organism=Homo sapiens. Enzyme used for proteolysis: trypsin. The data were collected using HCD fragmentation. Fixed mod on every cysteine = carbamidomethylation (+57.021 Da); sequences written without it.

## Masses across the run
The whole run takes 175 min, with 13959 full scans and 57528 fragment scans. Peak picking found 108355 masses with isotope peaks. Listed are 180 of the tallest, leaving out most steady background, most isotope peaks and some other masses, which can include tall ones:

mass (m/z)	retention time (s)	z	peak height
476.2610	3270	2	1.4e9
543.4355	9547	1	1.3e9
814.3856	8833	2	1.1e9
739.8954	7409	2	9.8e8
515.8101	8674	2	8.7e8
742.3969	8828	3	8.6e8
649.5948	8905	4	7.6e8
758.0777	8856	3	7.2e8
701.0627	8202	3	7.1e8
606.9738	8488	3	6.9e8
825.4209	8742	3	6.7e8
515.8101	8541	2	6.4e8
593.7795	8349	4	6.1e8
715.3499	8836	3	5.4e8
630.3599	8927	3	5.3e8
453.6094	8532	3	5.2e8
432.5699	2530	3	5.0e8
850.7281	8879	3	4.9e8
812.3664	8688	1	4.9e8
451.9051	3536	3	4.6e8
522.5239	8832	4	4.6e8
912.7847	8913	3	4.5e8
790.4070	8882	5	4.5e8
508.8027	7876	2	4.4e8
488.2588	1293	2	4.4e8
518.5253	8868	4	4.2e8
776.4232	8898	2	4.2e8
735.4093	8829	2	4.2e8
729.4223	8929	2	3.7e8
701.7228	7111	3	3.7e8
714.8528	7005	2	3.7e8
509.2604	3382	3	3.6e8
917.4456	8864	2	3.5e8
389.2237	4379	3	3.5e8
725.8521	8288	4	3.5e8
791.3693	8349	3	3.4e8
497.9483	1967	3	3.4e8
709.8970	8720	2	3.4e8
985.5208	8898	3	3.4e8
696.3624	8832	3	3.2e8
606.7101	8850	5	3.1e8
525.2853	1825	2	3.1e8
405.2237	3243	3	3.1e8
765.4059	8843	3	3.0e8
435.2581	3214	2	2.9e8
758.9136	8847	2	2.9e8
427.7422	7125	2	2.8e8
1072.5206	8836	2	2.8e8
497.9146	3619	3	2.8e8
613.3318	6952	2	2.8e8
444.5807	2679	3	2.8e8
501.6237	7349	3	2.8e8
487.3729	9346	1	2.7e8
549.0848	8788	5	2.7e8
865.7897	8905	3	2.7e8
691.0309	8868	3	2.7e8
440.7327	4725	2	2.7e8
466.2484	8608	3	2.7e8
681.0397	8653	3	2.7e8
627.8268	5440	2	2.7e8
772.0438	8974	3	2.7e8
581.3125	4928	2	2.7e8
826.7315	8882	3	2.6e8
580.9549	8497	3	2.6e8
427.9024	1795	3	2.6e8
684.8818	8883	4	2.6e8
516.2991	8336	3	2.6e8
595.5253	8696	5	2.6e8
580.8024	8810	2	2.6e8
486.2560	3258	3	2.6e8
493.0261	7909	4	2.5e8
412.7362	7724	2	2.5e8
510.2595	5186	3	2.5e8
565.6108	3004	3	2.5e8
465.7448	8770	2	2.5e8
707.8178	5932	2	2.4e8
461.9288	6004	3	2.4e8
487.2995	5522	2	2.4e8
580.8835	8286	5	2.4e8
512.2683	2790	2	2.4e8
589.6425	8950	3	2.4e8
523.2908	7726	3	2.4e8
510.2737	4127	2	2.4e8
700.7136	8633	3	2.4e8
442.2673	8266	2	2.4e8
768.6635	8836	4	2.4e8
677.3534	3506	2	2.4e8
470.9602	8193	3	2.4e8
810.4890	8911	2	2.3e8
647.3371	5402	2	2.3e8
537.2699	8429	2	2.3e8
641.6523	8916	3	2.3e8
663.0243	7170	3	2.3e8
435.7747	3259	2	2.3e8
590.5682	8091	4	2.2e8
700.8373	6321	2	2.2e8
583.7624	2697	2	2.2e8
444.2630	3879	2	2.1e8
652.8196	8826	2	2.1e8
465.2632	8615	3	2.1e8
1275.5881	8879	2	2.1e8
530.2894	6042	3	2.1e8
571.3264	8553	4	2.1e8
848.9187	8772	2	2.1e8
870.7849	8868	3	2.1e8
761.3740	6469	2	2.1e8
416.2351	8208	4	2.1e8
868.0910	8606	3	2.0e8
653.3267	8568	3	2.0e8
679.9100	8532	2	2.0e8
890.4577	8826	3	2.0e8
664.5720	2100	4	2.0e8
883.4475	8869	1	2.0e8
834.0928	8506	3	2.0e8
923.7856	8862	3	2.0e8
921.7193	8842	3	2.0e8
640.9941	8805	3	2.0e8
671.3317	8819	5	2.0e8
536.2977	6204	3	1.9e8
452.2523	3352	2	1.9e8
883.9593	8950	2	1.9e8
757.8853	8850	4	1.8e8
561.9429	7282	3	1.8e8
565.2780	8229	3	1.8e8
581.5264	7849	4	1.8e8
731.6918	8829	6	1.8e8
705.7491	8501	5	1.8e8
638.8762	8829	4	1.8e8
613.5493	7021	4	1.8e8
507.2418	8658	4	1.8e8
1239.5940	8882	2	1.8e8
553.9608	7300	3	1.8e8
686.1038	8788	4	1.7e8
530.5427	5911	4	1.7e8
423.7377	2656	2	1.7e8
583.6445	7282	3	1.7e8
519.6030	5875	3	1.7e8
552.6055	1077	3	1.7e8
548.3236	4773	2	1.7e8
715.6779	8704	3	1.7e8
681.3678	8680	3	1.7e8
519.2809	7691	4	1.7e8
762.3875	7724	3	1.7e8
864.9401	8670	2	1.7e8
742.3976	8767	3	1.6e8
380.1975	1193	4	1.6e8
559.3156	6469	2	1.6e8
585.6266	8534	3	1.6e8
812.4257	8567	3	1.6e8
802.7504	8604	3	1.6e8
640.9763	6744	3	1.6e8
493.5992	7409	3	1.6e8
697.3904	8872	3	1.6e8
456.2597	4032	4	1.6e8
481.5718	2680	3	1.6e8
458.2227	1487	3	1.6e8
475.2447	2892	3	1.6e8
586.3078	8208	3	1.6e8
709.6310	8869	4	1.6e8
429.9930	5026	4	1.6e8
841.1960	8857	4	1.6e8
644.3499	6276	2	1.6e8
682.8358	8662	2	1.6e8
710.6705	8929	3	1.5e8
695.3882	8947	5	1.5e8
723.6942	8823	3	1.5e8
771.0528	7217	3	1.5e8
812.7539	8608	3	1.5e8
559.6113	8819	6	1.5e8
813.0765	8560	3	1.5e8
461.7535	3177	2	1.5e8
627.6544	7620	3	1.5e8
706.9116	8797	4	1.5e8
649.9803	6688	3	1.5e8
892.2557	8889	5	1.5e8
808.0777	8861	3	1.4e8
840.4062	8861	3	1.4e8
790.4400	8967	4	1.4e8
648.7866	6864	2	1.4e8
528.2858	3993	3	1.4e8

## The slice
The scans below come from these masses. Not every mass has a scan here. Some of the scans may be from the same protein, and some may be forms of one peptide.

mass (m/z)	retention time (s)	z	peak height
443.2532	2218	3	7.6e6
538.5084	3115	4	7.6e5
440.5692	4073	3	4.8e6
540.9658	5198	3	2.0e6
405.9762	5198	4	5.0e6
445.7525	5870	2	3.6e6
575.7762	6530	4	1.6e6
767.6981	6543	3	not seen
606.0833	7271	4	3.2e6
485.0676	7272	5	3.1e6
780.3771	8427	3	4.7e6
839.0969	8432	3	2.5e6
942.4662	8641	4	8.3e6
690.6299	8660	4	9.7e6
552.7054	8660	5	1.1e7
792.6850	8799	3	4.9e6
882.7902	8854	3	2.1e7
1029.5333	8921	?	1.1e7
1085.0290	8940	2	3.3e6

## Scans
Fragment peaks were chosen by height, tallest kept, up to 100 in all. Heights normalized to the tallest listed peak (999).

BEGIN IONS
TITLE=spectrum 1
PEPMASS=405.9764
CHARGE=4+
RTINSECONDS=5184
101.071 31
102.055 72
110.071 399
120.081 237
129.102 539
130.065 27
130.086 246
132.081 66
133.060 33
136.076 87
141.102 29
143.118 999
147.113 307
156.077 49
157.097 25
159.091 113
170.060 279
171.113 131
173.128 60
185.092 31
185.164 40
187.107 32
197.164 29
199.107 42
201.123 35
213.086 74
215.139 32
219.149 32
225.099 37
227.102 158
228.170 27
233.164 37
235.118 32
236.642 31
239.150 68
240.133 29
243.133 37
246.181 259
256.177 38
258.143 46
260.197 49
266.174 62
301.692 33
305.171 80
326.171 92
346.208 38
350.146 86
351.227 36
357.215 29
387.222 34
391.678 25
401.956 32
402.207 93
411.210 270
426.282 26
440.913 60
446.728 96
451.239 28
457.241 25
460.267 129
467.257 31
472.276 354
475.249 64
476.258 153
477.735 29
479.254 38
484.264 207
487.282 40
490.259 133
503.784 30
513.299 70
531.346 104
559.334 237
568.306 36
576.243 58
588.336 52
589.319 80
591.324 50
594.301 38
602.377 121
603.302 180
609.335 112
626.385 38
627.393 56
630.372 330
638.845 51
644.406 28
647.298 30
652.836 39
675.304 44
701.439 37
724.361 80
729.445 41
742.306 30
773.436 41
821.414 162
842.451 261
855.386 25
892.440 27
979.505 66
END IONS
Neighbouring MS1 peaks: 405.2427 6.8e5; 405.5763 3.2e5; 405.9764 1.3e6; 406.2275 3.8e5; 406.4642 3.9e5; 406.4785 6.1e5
ID: GLVRFGVAPDHPEVK
Confidence in the match: 99%
Other contenders: n/a
From: NADPH:adrenodoxin oxidoreductase, mitochondrial (FDXR, P22570)
Annotation:
143.118 a2
129.102 y1-H2O
110.071 imm(H)
472.276 y4
630.372 b6
147.113 y1
411.210 y7^2
246.181 y2
130.086 y1-NH3
120.081 imm(F)
484.264 y13^3
821.414 y7
227.102 internal PE
171.113 b2
460.267 internal VRFG
602.377 a6
609.335 y5
446.728 y8^2
402.207 y7-H2O^2
326.171 internal PEV
350.146 internal PDH
724.361 y6
305.171 y5^2
213.086 internal PD
102.055 imm(E)
576.243 internal PDHPE
591.324 y5-H2O
675.304 internal PDHPEV
199.107 internal PE-CO
773.436 y14-H2O^2
729.445 b7
256.177 internal VR
235.118 internal HP
185.092 internal PD-CO
236.642 y4^2
357.215 y3-H2O
451.239 y12^3
228.170 y2-H2O
426.282 b4
157.097 internal GV

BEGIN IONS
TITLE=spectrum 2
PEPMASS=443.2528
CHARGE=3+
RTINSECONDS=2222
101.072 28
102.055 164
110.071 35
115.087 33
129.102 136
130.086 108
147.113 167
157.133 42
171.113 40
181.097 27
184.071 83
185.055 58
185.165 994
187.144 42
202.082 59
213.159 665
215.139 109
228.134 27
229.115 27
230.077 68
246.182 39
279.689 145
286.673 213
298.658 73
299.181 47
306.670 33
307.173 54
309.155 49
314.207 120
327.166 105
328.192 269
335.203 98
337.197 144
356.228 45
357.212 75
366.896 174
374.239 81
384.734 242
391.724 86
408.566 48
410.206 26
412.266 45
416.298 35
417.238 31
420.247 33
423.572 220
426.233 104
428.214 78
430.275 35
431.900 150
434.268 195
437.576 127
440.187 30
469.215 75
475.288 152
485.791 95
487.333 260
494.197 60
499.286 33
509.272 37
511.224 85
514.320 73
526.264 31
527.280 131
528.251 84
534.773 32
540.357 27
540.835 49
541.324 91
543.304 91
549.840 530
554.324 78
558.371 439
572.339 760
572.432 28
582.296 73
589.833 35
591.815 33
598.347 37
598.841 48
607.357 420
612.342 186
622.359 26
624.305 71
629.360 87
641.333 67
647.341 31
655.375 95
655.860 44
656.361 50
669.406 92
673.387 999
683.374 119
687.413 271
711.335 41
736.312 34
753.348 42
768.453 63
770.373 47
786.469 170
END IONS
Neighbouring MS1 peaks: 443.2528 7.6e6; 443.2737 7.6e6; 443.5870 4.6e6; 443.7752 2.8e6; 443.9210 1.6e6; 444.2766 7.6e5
ID: NDARALEAARIK
Confidence in the match: 99%
Other contenders: n/a
From: Complex III assembly factor LYRM7 (LYRM7, Q5U5X0)
Annotation:
549.840 y10^2
558.371 y5
607.357 y11^2
687.413 y6
487.333 y4
366.896 y10^3
147.113 y1
102.055 imm(E)
279.689 y5^2
129.102 y1-H2O
437.576 prec-NH3^3
130.086 y1-NH3
335.203 y6-H2O^2
669.406 y6-H2O
541.324 y10-NH3^2
511.224 b5-NH3
528.251 b5
514.320 y9^2
624.305 b6-NH3
230.077 b2
641.333 b6
202.082 a2
540.835 y10-H2O^2
598.841 y11-NH3^2
299.181 internal ARA
770.373 b7
412.266 internal ARAL
753.348 b7-NH3
598.347 y11-H2O^2
416.298 y3
534.773 b10^2
526.264 b10-NH3^2
440.187 b4-NH3
229.115 b4^2

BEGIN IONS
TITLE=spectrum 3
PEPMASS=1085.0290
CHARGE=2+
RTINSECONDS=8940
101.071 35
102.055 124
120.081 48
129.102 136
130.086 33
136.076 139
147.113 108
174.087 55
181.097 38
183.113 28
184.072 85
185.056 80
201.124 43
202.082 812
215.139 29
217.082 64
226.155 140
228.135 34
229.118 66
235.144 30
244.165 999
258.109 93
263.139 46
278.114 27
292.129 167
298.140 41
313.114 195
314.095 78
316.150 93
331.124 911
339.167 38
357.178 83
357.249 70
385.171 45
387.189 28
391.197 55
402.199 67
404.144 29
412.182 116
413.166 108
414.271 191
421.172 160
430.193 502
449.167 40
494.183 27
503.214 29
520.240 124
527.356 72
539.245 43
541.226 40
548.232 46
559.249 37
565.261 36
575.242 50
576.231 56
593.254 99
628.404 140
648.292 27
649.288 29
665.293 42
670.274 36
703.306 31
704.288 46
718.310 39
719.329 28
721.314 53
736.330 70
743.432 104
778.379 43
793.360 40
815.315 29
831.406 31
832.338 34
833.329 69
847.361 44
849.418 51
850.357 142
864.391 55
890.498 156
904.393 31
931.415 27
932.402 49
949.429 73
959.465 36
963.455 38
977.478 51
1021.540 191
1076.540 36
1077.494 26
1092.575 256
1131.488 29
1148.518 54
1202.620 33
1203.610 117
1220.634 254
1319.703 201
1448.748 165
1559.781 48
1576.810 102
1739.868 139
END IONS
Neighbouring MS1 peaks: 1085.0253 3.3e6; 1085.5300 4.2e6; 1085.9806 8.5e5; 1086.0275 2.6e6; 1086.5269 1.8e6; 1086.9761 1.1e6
ID: NSEVYQEVQAMFDTLGIPK
Confidence in the match: 99%
Other contenders: n/a
From: Protein FAM98B (FAM98B, Q52LJ0)
Annotation:
244.165 y2
331.124 b3
202.082 b2
430.193 b4
1092.575 y10
1220.634 y11
1319.703 y12
313.114 b3-H2O
1021.540 y9
414.271 y4
292.129 internal YQ
1448.748 y13
421.172 internal YQE
890.498 y8
850.357 b7
226.155 y2-H2O
628.404 y6
1739.868 y15
136.076 imm(Y)
129.102 y1-H2O
102.055 imm(E)
520.240 internal EVYQ
1203.610 y11-NH3
412.182 b4-H2O
147.113 y1
413.166 b4-NH3
743.432 y7
1576.810 y14
593.254 b5
316.150 internal SEV
258.109 internal QE
184.072 b2-H2O
357.178 internal QEV
185.056 b2-NH3
314.095 b3-NH3
949.429 b8
527.356 y5
357.249 y3
833.329 b7-NH3
402.199 a4
229.118 internal EV
217.082 internal SE
576.231 b5-NH3
174.087 a2
391.197 internal VYQ
1148.518 b10
721.314 b6
575.242 b5-H2O
932.402 b8-NH3
1559.781 y14-NH3
120.081 imm(F)
704.288 b6-NH3
263.139 internal VY
201.124 internal EV-CO
298.140 internal SEV-H2O
339.167 internal QEV-H2O
565.261 a5
101.071 imm(Q)
228.135 internal VQ
1202.620 y11-H2O
130.086 y1-NH3
703.306 b6-H2O
235.144 internal VY-CO
1131.488 b10-NH3
215.139 internal TL
387.189 internal DTLG
931.415 b8-H2O
1077.494 b9

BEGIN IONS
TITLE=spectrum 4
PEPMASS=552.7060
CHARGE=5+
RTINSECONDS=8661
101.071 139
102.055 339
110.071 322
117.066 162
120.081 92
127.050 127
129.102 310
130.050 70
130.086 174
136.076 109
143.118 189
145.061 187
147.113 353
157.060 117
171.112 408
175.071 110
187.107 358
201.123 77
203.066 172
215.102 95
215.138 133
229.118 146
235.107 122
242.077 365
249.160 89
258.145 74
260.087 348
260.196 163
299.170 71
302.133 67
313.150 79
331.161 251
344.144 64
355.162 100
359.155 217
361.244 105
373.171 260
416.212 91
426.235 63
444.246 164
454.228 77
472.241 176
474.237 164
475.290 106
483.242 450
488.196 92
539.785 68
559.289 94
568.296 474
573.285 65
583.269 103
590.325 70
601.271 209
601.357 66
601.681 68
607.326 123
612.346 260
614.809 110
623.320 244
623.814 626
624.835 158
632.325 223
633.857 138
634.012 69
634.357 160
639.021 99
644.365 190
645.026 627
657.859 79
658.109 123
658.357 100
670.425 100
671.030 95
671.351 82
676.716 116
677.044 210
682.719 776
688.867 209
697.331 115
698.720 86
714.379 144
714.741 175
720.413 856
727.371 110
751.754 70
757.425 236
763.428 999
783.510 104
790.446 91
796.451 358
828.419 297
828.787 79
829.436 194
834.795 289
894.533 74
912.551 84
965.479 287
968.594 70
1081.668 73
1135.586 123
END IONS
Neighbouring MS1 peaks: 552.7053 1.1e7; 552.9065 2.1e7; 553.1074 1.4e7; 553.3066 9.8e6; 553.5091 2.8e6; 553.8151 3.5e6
ID: IGSDVELLLRTSVIQGIHTDHNTLK
Confidence in the match: 99%
Other contenders: n/a
From: Complex III assembly factor LYRM7 (LYRM7, Q5U5X0)
Annotation:
763.428 y20^3
720.413 y19^3
682.719 y18^3
645.026 y17^3
623.814 y11-NH3^2
568.296 y10^2
483.242 y8^2
171.112 b2
242.077 internal GSD-H2O
187.107 internal SV
796.451 y21^3
147.113 y1
260.087 internal GSD
102.055 imm(E)
110.071 imm(H)
129.102 y1-H2O
828.419 y7
834.795 y22^3
965.479 y8
612.346 y5
373.171 b4
623.320 y11-H2O^2
632.325 y11^2
359.155 internal GSDV
688.867 y12^2
143.118 a2
145.061 internal GS
472.241 b5
130.086 y1-NH3
203.066 internal SD
474.237 y8-H2O^2
444.246 a5
260.196 y2
117.066 internal GS-CO
634.357 b12-H2O^2 iso1
229.118 internal VE
101.071 imm(Q)
633.857 b12-H2O^2
215.138 internal TL
127.050 internal GS-H2O
1135.586 y10
607.326 y16^3
727.371 y6
175.071 internal SD-CO
475.290 y4
361.244 y3
583.269 b6-H2O
355.162 b4-H2O
215.102 internal DV
559.289 y10-H2O^2
454.228 b5-H2O
201.123 internal VE-CO
258.145 b3
299.170 internal IQG
539.785 y9^2
302.133 internal SDV
344.144 internal DVE

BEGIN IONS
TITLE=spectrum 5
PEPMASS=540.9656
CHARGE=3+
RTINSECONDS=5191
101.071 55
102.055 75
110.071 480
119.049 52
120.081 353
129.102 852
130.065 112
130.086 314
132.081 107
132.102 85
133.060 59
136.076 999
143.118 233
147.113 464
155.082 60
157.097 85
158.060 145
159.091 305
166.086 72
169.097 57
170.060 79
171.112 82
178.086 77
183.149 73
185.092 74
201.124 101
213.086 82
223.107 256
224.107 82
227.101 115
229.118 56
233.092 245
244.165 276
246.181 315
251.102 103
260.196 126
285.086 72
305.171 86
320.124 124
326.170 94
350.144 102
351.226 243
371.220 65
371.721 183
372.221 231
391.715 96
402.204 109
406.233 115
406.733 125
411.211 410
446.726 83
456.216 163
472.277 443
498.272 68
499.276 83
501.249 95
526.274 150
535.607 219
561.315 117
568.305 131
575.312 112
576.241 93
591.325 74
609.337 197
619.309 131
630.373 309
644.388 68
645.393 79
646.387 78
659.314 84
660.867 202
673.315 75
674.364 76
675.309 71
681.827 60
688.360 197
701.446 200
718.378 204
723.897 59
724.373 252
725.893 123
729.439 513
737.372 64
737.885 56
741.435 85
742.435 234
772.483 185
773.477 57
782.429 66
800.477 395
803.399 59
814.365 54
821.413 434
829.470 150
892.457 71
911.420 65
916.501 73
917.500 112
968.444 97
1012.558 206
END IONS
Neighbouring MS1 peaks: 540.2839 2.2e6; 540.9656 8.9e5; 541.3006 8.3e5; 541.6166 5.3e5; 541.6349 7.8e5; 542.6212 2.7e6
The same neutral mass as scan 1, in a different charge state and at about the same time. Recurring here: scan 1's y1, y2, y4, y5, y5^2, y7, y7^2 and y8^2.
ID: GLVRFGVAPDHPEVK
Confidence in the match: 99%
Other contenders: n/a
From: NADPH:adrenodoxin oxidoreductase, mitochondrial (FDXR, P22570)
Annotation:
129.102 y1-H2O
729.439 b7
110.071 imm(H)
147.113 y1
472.277 y4
821.413 y7
411.211 y7^2
800.477 b8
120.081 imm(F)
246.181 y2
130.086 y1-NH3
630.373 b6
143.118 a2
1012.558 b10
701.446 a7
688.360 b13^2
609.337 y5
772.483 a8
725.893 y13^2
575.312 b11^2
402.204 y7-H2O^2
350.144 internal PDH
326.170 internal PEV
576.241 internal PDHPE
305.171 y5^2
446.726 y8^2
171.112 b2
102.055 imm(E)
591.325 y5-H2O
675.309 internal PDHPEV
892.457 y8
498.272 b10-NH3^2
782.429 y14^2
803.399 y7-H2O

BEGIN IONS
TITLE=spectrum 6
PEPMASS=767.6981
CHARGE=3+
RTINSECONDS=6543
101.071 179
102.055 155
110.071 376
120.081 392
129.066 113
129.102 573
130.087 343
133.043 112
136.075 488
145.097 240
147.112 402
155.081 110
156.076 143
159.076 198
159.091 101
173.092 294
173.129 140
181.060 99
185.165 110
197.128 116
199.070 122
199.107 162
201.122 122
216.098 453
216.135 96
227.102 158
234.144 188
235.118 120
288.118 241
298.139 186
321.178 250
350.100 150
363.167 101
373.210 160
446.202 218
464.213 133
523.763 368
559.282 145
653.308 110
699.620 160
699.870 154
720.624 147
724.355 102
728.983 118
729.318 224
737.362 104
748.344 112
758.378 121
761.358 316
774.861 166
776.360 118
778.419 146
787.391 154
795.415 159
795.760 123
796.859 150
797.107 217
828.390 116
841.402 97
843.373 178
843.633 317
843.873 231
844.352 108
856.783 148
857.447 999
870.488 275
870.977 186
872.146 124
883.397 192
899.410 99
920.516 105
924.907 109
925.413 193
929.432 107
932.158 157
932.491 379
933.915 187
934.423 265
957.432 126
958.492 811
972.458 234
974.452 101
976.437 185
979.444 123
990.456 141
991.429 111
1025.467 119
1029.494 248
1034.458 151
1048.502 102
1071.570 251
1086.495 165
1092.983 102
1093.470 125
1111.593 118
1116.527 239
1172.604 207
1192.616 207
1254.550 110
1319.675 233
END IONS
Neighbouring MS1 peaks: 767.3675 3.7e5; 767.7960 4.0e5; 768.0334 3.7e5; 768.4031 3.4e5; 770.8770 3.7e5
ID: AFVRRDWDNSGPFCGTISSK at M+1
Confidence in the match: 90%
Other contenders: n/a
From: Protein PALS2 (PALS2, Q9NZW5)
Annotation:
129.102 y1-H2O
147.112 y1
120.081 imm(F)
523.763 b8^2
130.087 y1-NH3
761.358 prec-H2O^3
934.423 b16^2 iso1
321.178 y3
1029.494 b8-NH3
925.413 b16-NH3^2
883.397 b15^2
234.144 y2
933.915 b16^2
774.861 b13^2
373.210 b6^2
990.456 b17^2
979.444 y9-NH3
1025.467 b18-NH3^2
133.043 imm(C(cam))
924.907 b16-H2O^2
159.091 imm(W)
216.135 y2-H2O

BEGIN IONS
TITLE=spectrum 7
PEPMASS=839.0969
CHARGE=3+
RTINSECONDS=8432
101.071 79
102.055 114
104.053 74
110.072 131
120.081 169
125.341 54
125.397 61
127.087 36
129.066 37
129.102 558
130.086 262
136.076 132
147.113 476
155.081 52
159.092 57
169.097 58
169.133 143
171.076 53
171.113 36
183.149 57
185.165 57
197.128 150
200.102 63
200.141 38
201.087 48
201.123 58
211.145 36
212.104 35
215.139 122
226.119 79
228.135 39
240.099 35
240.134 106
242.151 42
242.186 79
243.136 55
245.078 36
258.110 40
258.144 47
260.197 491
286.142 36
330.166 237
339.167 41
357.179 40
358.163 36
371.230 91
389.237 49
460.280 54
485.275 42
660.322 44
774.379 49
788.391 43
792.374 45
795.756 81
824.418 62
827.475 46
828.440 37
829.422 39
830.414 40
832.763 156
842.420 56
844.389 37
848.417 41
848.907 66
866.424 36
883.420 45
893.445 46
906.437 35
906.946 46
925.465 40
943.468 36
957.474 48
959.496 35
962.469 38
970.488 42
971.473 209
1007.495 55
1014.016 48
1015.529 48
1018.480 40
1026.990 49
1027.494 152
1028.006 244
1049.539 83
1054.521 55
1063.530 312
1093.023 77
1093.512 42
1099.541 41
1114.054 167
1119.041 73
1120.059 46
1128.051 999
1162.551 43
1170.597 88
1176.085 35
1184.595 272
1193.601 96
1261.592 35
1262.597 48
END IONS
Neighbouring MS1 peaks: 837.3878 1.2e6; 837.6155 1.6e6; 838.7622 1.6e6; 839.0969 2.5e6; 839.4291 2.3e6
ID: ELNLCREQLLEREEEIAELK at M+1
Confidence in the match: 90%
Other contenders: n/a
From: Liprin-alpha-3 (PPFIA3, O75145)
Annotation:
1128.051 b18^2
129.102 y1-H2O
260.197 y2
147.113 y1
1063.530 b17^2
1184.595 b19^2
130.086 y1-NH3
1028.006 b16^2
971.473 b15^2
832.763 prec-H2O^3
215.139 a2
102.055 a1
371.230 y3-H2O
795.756 y19^3
101.071 imm(Q)
242.186 y2-H2O
1119.041 b18-H2O^2
842.420 b13^2
243.136 b2
1054.521 b17-H2O^2
460.280 y4
389.237 y3
1014.016 y16-H2O^2
201.087 internal AE
906.946 b14^2
242.151 internal QL
1099.541 y9-NH3
339.167 b3-H2O
258.110 internal EQ
357.179 b3
228.135 internal LN
962.469 b15-H2O^2
200.141 internal LN-CO
943.468 y8-NH3
1176.085 b19-NH3^2
240.099 internal EQ-H2O

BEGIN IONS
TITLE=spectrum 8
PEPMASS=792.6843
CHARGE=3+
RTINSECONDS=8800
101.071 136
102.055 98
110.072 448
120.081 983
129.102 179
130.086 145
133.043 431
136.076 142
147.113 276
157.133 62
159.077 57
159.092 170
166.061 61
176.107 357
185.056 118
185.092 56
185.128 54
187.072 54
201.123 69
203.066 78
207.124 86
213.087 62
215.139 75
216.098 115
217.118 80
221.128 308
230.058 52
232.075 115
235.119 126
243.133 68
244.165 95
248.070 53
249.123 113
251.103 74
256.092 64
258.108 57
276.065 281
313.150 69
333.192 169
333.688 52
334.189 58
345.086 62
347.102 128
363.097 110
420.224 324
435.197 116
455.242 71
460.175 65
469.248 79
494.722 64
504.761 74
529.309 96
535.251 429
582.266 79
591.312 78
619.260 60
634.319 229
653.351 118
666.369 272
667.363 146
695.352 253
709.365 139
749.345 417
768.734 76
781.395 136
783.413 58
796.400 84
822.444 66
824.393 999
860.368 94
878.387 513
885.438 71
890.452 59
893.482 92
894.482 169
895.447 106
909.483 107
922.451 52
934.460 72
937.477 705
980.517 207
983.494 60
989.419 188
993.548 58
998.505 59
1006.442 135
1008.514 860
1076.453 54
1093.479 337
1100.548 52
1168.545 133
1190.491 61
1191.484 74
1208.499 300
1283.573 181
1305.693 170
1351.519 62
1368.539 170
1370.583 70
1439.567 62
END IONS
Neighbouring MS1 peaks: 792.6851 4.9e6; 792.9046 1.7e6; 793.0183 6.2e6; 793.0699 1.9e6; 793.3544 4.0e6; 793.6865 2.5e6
ID: DYRFLELACDSQEDVDSWK
Confidence in the match: 99%
Other contenders: n/a
From: Dynamin-3 (DNM3, Q9UQ16)
Annotation:
824.393 b6
120.081 imm(F)
1008.514 b8
937.477 b7
878.387 y7
133.043 imm(C(cam))
535.251 y4
749.345 y6
1093.479 y9
420.224 y3
1208.499 y10
276.065 internal CD
147.113 y1
695.352 b5
634.319 y5
980.517 a8
989.419 y8-NH3
1283.573 b10
129.102 y1-H2O
159.092 imm(W)
1368.539 y11
333.192 y2
130.086 y1-NH3
136.076 imm(Y)
101.071 imm(Q)
1006.442 y8
1168.545 b9
347.102 internal ACD
185.056 internal DS-H2O
435.197 b3
216.098 internal SQ
232.075 internal AC
363.097 internal CDS
909.483 a7
102.055 imm(E)
796.400 a6
582.266 b4
203.066 internal DS
215.139 internal LE-CO
1191.484 y10-NH3
504.761 b8^2
251.103 a2
243.133 internal LE
494.722 y8-H2O^2
1439.567 y12
157.133 internal LA-CO
345.086 internal CDS-H2O
1351.519 y11-NH3
1190.491 y10-H2O
258.108 internal QE
1076.453 y9-NH3
185.128 internal LA
248.070 internal CD-CO

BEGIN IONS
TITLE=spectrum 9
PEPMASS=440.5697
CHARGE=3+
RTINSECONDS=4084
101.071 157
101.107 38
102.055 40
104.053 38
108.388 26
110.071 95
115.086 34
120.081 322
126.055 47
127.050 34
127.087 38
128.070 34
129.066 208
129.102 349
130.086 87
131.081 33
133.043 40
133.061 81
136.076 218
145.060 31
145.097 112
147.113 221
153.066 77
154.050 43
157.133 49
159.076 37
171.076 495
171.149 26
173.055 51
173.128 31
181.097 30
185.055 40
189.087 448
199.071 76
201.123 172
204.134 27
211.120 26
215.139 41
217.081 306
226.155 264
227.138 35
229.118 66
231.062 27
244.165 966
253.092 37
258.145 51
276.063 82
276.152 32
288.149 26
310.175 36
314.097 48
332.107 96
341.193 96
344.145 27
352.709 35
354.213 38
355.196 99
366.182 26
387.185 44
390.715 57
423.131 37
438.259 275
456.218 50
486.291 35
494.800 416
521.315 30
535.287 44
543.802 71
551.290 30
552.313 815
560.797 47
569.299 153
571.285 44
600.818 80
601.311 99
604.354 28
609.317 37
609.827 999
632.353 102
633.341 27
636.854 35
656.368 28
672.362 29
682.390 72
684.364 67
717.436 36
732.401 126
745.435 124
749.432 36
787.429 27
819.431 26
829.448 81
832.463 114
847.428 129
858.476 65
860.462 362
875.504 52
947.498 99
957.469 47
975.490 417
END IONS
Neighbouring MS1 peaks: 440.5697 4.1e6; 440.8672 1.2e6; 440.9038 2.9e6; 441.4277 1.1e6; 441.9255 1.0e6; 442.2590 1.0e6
ID: TDDIARIYQPK
Confidence in the match: 99%
Other contenders: n/a
From: Protein FAM98B (FAM98B, Q52LJ0)
Annotation:
609.827 y10^2
244.165 y2
552.313 y9^2
189.087 a2
494.800 y8^2
129.102 y1-H2O
217.081 b2
438.259 y7^2
226.155 y2-H2O
147.113 y1
136.076 imm(Y)
201.123 internal DI-CO
101.071 imm(Q)
601.311 y10-NH3^2
355.196 y3-NH3
332.107 b3
130.086 y1-NH3
600.818 y10-H2O^2
199.071 b2-H2O
543.802 y9-NH3^2
229.118 internal DI
858.476 y7-NH3
875.504 y7
314.097 b3-H2O
535.287 y4
354.213 y3-H2O
101.107 imm(K)
227.138 y2-NH3
486.291 y8-NH3^2
344.145 internal DDI
231.062 internal DD

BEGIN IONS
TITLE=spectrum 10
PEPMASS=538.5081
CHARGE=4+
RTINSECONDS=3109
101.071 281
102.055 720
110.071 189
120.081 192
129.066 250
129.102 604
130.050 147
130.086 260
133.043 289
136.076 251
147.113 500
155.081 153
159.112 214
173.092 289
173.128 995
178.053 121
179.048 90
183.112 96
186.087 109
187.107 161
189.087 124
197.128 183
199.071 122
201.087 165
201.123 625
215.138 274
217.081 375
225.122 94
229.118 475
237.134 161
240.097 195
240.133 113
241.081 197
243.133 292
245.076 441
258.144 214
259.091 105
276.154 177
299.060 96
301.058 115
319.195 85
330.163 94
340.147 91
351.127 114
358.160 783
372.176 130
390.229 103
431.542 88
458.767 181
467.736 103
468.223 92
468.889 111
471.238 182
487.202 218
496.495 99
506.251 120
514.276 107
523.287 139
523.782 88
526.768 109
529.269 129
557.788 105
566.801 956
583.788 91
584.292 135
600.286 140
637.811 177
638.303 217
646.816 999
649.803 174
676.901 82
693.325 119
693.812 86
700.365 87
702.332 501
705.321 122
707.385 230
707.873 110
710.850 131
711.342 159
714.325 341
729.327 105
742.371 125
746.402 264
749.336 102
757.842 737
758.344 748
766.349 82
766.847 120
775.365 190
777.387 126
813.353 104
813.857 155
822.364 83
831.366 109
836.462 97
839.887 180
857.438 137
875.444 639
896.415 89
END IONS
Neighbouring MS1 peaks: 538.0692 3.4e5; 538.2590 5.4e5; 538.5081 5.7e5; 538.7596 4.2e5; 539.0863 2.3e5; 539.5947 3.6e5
ID: IDELEEQCSEINREKEK at M+2
Confidence in the match: 99%
Other contenders: n/a
From: Homer protein homolog 2 (HOMER2, Q9NSB8)
Annotation:
646.816 y10^2
566.801 y9^2
358.160 b3
102.055 imm(E)
201.123 a2
129.102 y1-H2O
702.332 y11-NH3^2
147.113 y1
229.118 b2
133.043 imm(C(cam))
101.071 imm(Q)
130.086 y1-NH3
487.202 internal DELE
638.303 y10-NH3^2
258.144 y2-H2O
775.365 y12^2
471.238 b4
458.767 y7^2
839.887 y13^2
637.811 y10-H2O^2
276.154 y2
600.286 b5
523.287 y8^2
710.850 y11^2
372.176 internal ELE
766.847 y12-NH3^2
831.366 y13-NH3^2
514.276 y8-H2O^2
557.788 y9-H2O^2
729.327 b6
330.163 a3
340.147 b3-H2O
431.542 y10^3

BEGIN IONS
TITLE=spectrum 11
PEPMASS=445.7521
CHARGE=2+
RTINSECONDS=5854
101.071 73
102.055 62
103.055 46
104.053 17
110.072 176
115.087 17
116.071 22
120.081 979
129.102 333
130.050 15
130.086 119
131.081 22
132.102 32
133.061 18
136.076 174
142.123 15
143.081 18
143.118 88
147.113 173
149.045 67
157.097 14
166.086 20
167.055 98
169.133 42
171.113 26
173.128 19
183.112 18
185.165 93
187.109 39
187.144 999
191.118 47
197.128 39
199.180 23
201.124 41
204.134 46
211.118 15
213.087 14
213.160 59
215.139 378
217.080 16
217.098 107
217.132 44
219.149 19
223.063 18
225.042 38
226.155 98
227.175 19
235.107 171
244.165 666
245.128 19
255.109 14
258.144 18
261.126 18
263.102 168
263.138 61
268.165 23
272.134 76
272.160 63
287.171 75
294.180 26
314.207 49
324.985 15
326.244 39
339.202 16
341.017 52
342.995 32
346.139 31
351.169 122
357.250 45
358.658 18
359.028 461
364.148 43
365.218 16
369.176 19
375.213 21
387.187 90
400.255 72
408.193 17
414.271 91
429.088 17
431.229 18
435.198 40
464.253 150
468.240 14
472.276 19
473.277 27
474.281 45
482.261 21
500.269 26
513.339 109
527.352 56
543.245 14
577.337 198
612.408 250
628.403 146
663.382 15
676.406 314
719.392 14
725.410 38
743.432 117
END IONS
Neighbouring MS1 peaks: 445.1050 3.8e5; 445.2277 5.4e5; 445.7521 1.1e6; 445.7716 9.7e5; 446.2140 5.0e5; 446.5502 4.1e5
Compared with scan 3, this peptide measures about 1278.55 Da lighter. Recurring here: scan 3's y1, y2, y3, y4, y5, y6 and y7.
ID: FDTLGIPK
Confidence in the match: 99%
Other contenders: n/a
From: Protein FAM98B (FAM98B, Q52LJ0)
Annotation:
120.081 imm(F)
244.165 y2
129.102 y1-H2O
147.113 y1
235.107 a2
263.102 b2
628.403 y6
130.086 y1-NH3
743.432 y7
226.155 y2-H2O
414.271 y4
387.187 internal DTLG
272.160 internal TLG
527.352 y5
357.250 y3
364.148 b3
346.139 b3-H2O
268.165 internal GIP

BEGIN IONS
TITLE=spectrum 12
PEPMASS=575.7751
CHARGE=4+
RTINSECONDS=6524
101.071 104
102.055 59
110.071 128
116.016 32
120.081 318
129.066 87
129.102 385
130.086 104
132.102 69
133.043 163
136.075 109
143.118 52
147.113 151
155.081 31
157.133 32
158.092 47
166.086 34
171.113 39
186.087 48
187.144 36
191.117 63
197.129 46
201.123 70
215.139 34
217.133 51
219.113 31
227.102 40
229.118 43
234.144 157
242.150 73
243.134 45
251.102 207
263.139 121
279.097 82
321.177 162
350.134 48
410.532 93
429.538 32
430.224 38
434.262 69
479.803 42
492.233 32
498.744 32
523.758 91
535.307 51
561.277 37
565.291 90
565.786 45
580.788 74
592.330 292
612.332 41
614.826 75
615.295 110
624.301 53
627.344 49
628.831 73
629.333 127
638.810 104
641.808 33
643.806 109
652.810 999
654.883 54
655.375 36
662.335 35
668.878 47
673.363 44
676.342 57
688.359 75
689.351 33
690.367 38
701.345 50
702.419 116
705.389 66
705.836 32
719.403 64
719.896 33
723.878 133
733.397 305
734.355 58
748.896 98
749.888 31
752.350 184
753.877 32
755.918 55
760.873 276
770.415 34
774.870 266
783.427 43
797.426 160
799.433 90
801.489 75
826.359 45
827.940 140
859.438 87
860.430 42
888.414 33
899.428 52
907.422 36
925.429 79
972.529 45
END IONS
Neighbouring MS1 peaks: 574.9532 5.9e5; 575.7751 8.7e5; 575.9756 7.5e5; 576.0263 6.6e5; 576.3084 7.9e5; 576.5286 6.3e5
ID: AFVRRDWDNSGPFCGTISSK
Confidence in the match: 99%
Other contenders: n/a
From: Protein PALS2 (PALS2, Q9NZW5)
Annotation:
652.810 b11^2
129.102 y1-H2O
120.081 imm(F)
592.330 y6
774.870 b13^2
133.043 imm(C(cam))
321.177 y3
234.144 y2
147.113 y1
615.295 b10-H2O^2
643.806 b11-H2O^2
130.086 y1-NH3
523.758 b8^2
580.788 b9^2
434.262 y4
191.117 a2
734.355 y7-H2O
624.301 b10^2
899.428 y8
535.307 y5
498.744 y9^2
219.113 b2

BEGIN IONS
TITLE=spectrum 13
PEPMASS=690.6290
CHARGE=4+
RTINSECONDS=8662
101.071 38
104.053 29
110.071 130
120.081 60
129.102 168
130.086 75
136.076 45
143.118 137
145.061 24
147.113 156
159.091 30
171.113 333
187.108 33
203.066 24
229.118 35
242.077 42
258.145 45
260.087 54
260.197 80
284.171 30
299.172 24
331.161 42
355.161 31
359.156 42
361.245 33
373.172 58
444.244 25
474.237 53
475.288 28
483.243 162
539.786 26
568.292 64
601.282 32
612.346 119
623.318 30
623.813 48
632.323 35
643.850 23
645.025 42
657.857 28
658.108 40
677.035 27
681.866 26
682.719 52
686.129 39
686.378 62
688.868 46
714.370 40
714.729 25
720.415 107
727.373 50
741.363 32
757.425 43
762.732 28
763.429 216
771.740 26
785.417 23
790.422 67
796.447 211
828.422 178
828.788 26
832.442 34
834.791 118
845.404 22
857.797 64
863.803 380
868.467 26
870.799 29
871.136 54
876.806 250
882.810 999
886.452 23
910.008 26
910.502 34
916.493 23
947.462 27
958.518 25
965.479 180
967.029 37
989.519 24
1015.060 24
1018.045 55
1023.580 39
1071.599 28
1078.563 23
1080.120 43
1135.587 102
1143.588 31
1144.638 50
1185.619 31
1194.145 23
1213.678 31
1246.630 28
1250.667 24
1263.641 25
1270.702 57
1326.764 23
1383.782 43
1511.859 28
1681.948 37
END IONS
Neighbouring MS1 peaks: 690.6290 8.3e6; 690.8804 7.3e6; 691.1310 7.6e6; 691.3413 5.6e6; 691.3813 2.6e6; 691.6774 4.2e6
The same neutral mass as scan 4, in a different charge state and at about the same time. The peaks in common include scan 4's y11^2, y12^2, y17^3, y18^3, y19^3, y20^3, y21^3 and y22^3.
ID: IGSDVELLLRTSVIQGIHTDHNTLK
Confidence in the match: 99%
Other contenders: n/a
From: Complex III assembly factor LYRM7 (LYRM7, Q5U5X0)
Annotation:
882.810 y24^3
863.803 y23^3
171.113 b2
763.429 y20^3
796.447 y21^3
965.479 y8
828.422 y7
129.102 y1-H2O
483.243 y8^2
147.113 y1
143.118 a2
110.071 imm(H)
612.346 y5
834.791 y22^3
720.415 y19^3
1135.587 y10
260.197 y2
130.086 y1-NH3
568.292 y10^2
686.378 prec-NH3^4
373.172 b4
260.087 internal GSD
474.237 y8-H2O^2
682.719 y18^3
727.373 y6
1144.638 y20^2
623.813 y11-NH3^2
688.868 y12^2
258.145 b3
1080.120 y19^2
1383.782 b13
359.156 internal GSDV
645.025 y17^3
242.077 internal GSD-H2O
714.370 b7
686.129 prec-H2O^4
1023.580 y18^2
101.071 imm(Q)
1681.948 b16
967.029 y17^2
632.323 y11^2
229.118 internal VE
832.442 y15^2
361.245 y3
187.108 internal SV
601.282 b6
355.161 b4-H2O
623.318 y11-H2O^2
475.288 y4
1071.599 y19-NH3^2
947.462 y8-H2O
539.786 y9^2
958.518 y17-NH3^2
1263.641 y11
1015.060 y18-NH3^2
203.066 internal SD
1250.667 b23^2
299.172 internal IQG
145.061 internal GS
1078.563 y9

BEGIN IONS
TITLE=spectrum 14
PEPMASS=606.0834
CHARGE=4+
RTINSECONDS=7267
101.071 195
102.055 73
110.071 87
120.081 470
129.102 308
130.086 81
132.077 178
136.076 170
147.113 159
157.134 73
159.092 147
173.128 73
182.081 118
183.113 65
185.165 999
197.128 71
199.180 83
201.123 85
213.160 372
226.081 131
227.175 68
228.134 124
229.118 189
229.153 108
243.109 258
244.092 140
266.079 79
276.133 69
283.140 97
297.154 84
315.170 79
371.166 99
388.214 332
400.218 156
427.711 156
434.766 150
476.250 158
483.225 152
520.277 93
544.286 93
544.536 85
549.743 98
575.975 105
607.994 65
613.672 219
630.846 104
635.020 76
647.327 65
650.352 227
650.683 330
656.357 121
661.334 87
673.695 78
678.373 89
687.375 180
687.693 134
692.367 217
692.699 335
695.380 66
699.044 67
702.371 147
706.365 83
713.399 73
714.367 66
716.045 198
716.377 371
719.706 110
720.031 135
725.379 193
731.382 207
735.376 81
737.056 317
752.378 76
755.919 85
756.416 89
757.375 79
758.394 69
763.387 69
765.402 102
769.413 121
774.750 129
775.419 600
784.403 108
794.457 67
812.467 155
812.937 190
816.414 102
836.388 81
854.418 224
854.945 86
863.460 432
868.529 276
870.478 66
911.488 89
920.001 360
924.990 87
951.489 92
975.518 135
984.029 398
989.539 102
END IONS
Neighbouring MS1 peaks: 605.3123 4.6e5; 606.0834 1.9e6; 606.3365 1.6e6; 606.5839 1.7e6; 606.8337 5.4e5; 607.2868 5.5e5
ID: VLNQQLTNHIRDTLPNFRNK
Confidence in the match: 99%
Other contenders: n/a
From: Dynamin-3 (DNM3, Q9UQ16)
Annotation:
185.165 a2
775.419 y6
120.081 imm(F)
863.460 y14^2
984.029 y16^2
213.160 b2
920.001 y15^2
388.214 y6^2
737.056 y18^3
129.102 y1-H2O
243.109 internal NQ
613.672 y15^3
101.071 imm(Q)
812.937 y13^2
147.113 y1
975.518 y16-NH3^2
774.750 y19^3
228.134 internal LN
656.357 y16^3
575.975 y14^3
630.846 y10^2
371.166 internal NQQ
544.286 y9-NH3^2
911.488 b8
678.373 y5
756.416 y12^2 iso1
110.071 imm(H)
661.334 y5-NH3
854.945 y14-NH3^2
755.919 y12^2
130.086 y1-NH3
758.394 y6-NH3
699.044 y17^3

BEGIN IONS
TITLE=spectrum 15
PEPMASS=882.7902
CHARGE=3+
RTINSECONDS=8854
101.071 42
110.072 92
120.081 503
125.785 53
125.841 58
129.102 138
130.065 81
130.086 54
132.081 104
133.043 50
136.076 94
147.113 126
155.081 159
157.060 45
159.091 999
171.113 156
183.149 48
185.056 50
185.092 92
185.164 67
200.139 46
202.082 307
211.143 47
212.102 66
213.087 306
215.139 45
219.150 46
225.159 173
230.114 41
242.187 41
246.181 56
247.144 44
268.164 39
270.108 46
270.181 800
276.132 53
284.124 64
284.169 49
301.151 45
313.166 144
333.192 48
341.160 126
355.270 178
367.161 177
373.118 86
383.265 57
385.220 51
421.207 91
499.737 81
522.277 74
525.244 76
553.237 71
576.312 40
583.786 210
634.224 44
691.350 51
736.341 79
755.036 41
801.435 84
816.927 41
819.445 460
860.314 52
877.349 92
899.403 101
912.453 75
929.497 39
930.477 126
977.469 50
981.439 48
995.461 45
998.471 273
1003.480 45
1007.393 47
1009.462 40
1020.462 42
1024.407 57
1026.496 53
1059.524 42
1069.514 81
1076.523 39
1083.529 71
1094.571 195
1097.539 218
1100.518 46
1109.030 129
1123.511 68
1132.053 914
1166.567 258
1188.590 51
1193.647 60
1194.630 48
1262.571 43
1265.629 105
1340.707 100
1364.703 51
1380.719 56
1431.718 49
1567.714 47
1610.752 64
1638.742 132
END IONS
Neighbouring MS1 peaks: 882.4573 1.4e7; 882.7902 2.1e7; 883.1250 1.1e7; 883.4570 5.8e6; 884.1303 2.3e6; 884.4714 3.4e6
ID: LGVIPNVEGRVMDVPGLYCSGWVK at M+1
Confidence in the match: 99%
Other contenders: n/a
From: NADPH:adrenodoxin oxidoreductase, mitochondrial (FDXR, P22570)
Annotation:
159.091 imm(W)
1132.053 y20^2
270.181 b3
1166.567 y10
583.786 y10^2
355.270 a4
171.113 b2
129.102 y1-H2O
147.113 y1
1265.629 y11
899.403 y7
136.076 imm(Y)
1069.514 y9
736.341 y6
912.453 y16^2
1083.529 y19^2
1610.752 y14
383.265 b4
246.181 y2
1380.719 b13
130.086 y1-NH3
1026.496 y18^2
1188.590 y21^2
133.043 imm(C(cam))
995.461 y8-NH3
242.187 a3
576.312 y5
268.164 internal PGL

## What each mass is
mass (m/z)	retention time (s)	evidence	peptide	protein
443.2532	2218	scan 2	NDARALEAARIK	LYRM7
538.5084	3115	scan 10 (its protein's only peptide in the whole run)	IDELEEQCSEINREKEK at M+2	HOMER2 (rests on one peptide)
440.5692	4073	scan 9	TDDIARIYQPK	FAM98B
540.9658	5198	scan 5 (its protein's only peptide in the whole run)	GLVRFGVAPDHPEVK	FDXR (rests on one peptide)
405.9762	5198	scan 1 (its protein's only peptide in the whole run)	GLVRFGVAPDHPEVK	FDXR (rests on one peptide)
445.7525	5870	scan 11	FDTLGIPK	FAM98B
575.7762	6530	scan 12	AFVRRDWDNSGPFCGTISSK	PALS2
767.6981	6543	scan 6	AFVRRDWDNSGPFCGTISSK at M+1	PALS2
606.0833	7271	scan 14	VLNQQLTNHIRDTLPNFRNK	DNM3
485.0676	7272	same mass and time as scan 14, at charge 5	VLNQQLTNHIRDTLPNFRNK	DNM3
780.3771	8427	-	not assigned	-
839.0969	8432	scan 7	ELNLCREQLLEREEEIAELK at M+1	PPFIA3
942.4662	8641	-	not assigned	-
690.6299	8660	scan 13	IGSDVELLLRTSVIQGIHTDHNTLK	LYRM7
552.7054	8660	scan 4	IGSDVELLLRTSVIQGIHTDHNTLK	LYRM7
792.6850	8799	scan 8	DYRFLELACDSQEDVDSWK	DNM3
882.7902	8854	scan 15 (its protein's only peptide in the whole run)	LGVIPNVEGRVMDVPGLYCSGWVK at M+1	FDXR (rests on one peptide)
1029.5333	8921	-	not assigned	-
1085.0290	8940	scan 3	NSEVYQEVQAMFDTLGIPK	FAM98B

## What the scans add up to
- Scans 1, 5 and 15: 2 peptides of NADPH:adrenodoxin oxidoreductase, mitochondrial (FDXR, P22570). These scans cover residues 76-90 and 377-400 of its 491 residues.
- Scans 2, 4 and 13: 2 peptides of Complex III assembly factor LYRM7 (LYRM7, Q5U5X0). These scans cover residues 24-35 and 58-82 of its 104 residues.
- Scans 3, 9 and 11: 3 peptides of Protein FAM98B (FAM98B, Q52LJ0). These scans cover residues 143-161 and 246-256 of its 433 residues.
- Scans 8 and 14: 2 peptides of Dynamin-3 (DNM3, Q9UQ16). These scans cover residues 280-299 and 605-623 of its 869 residues.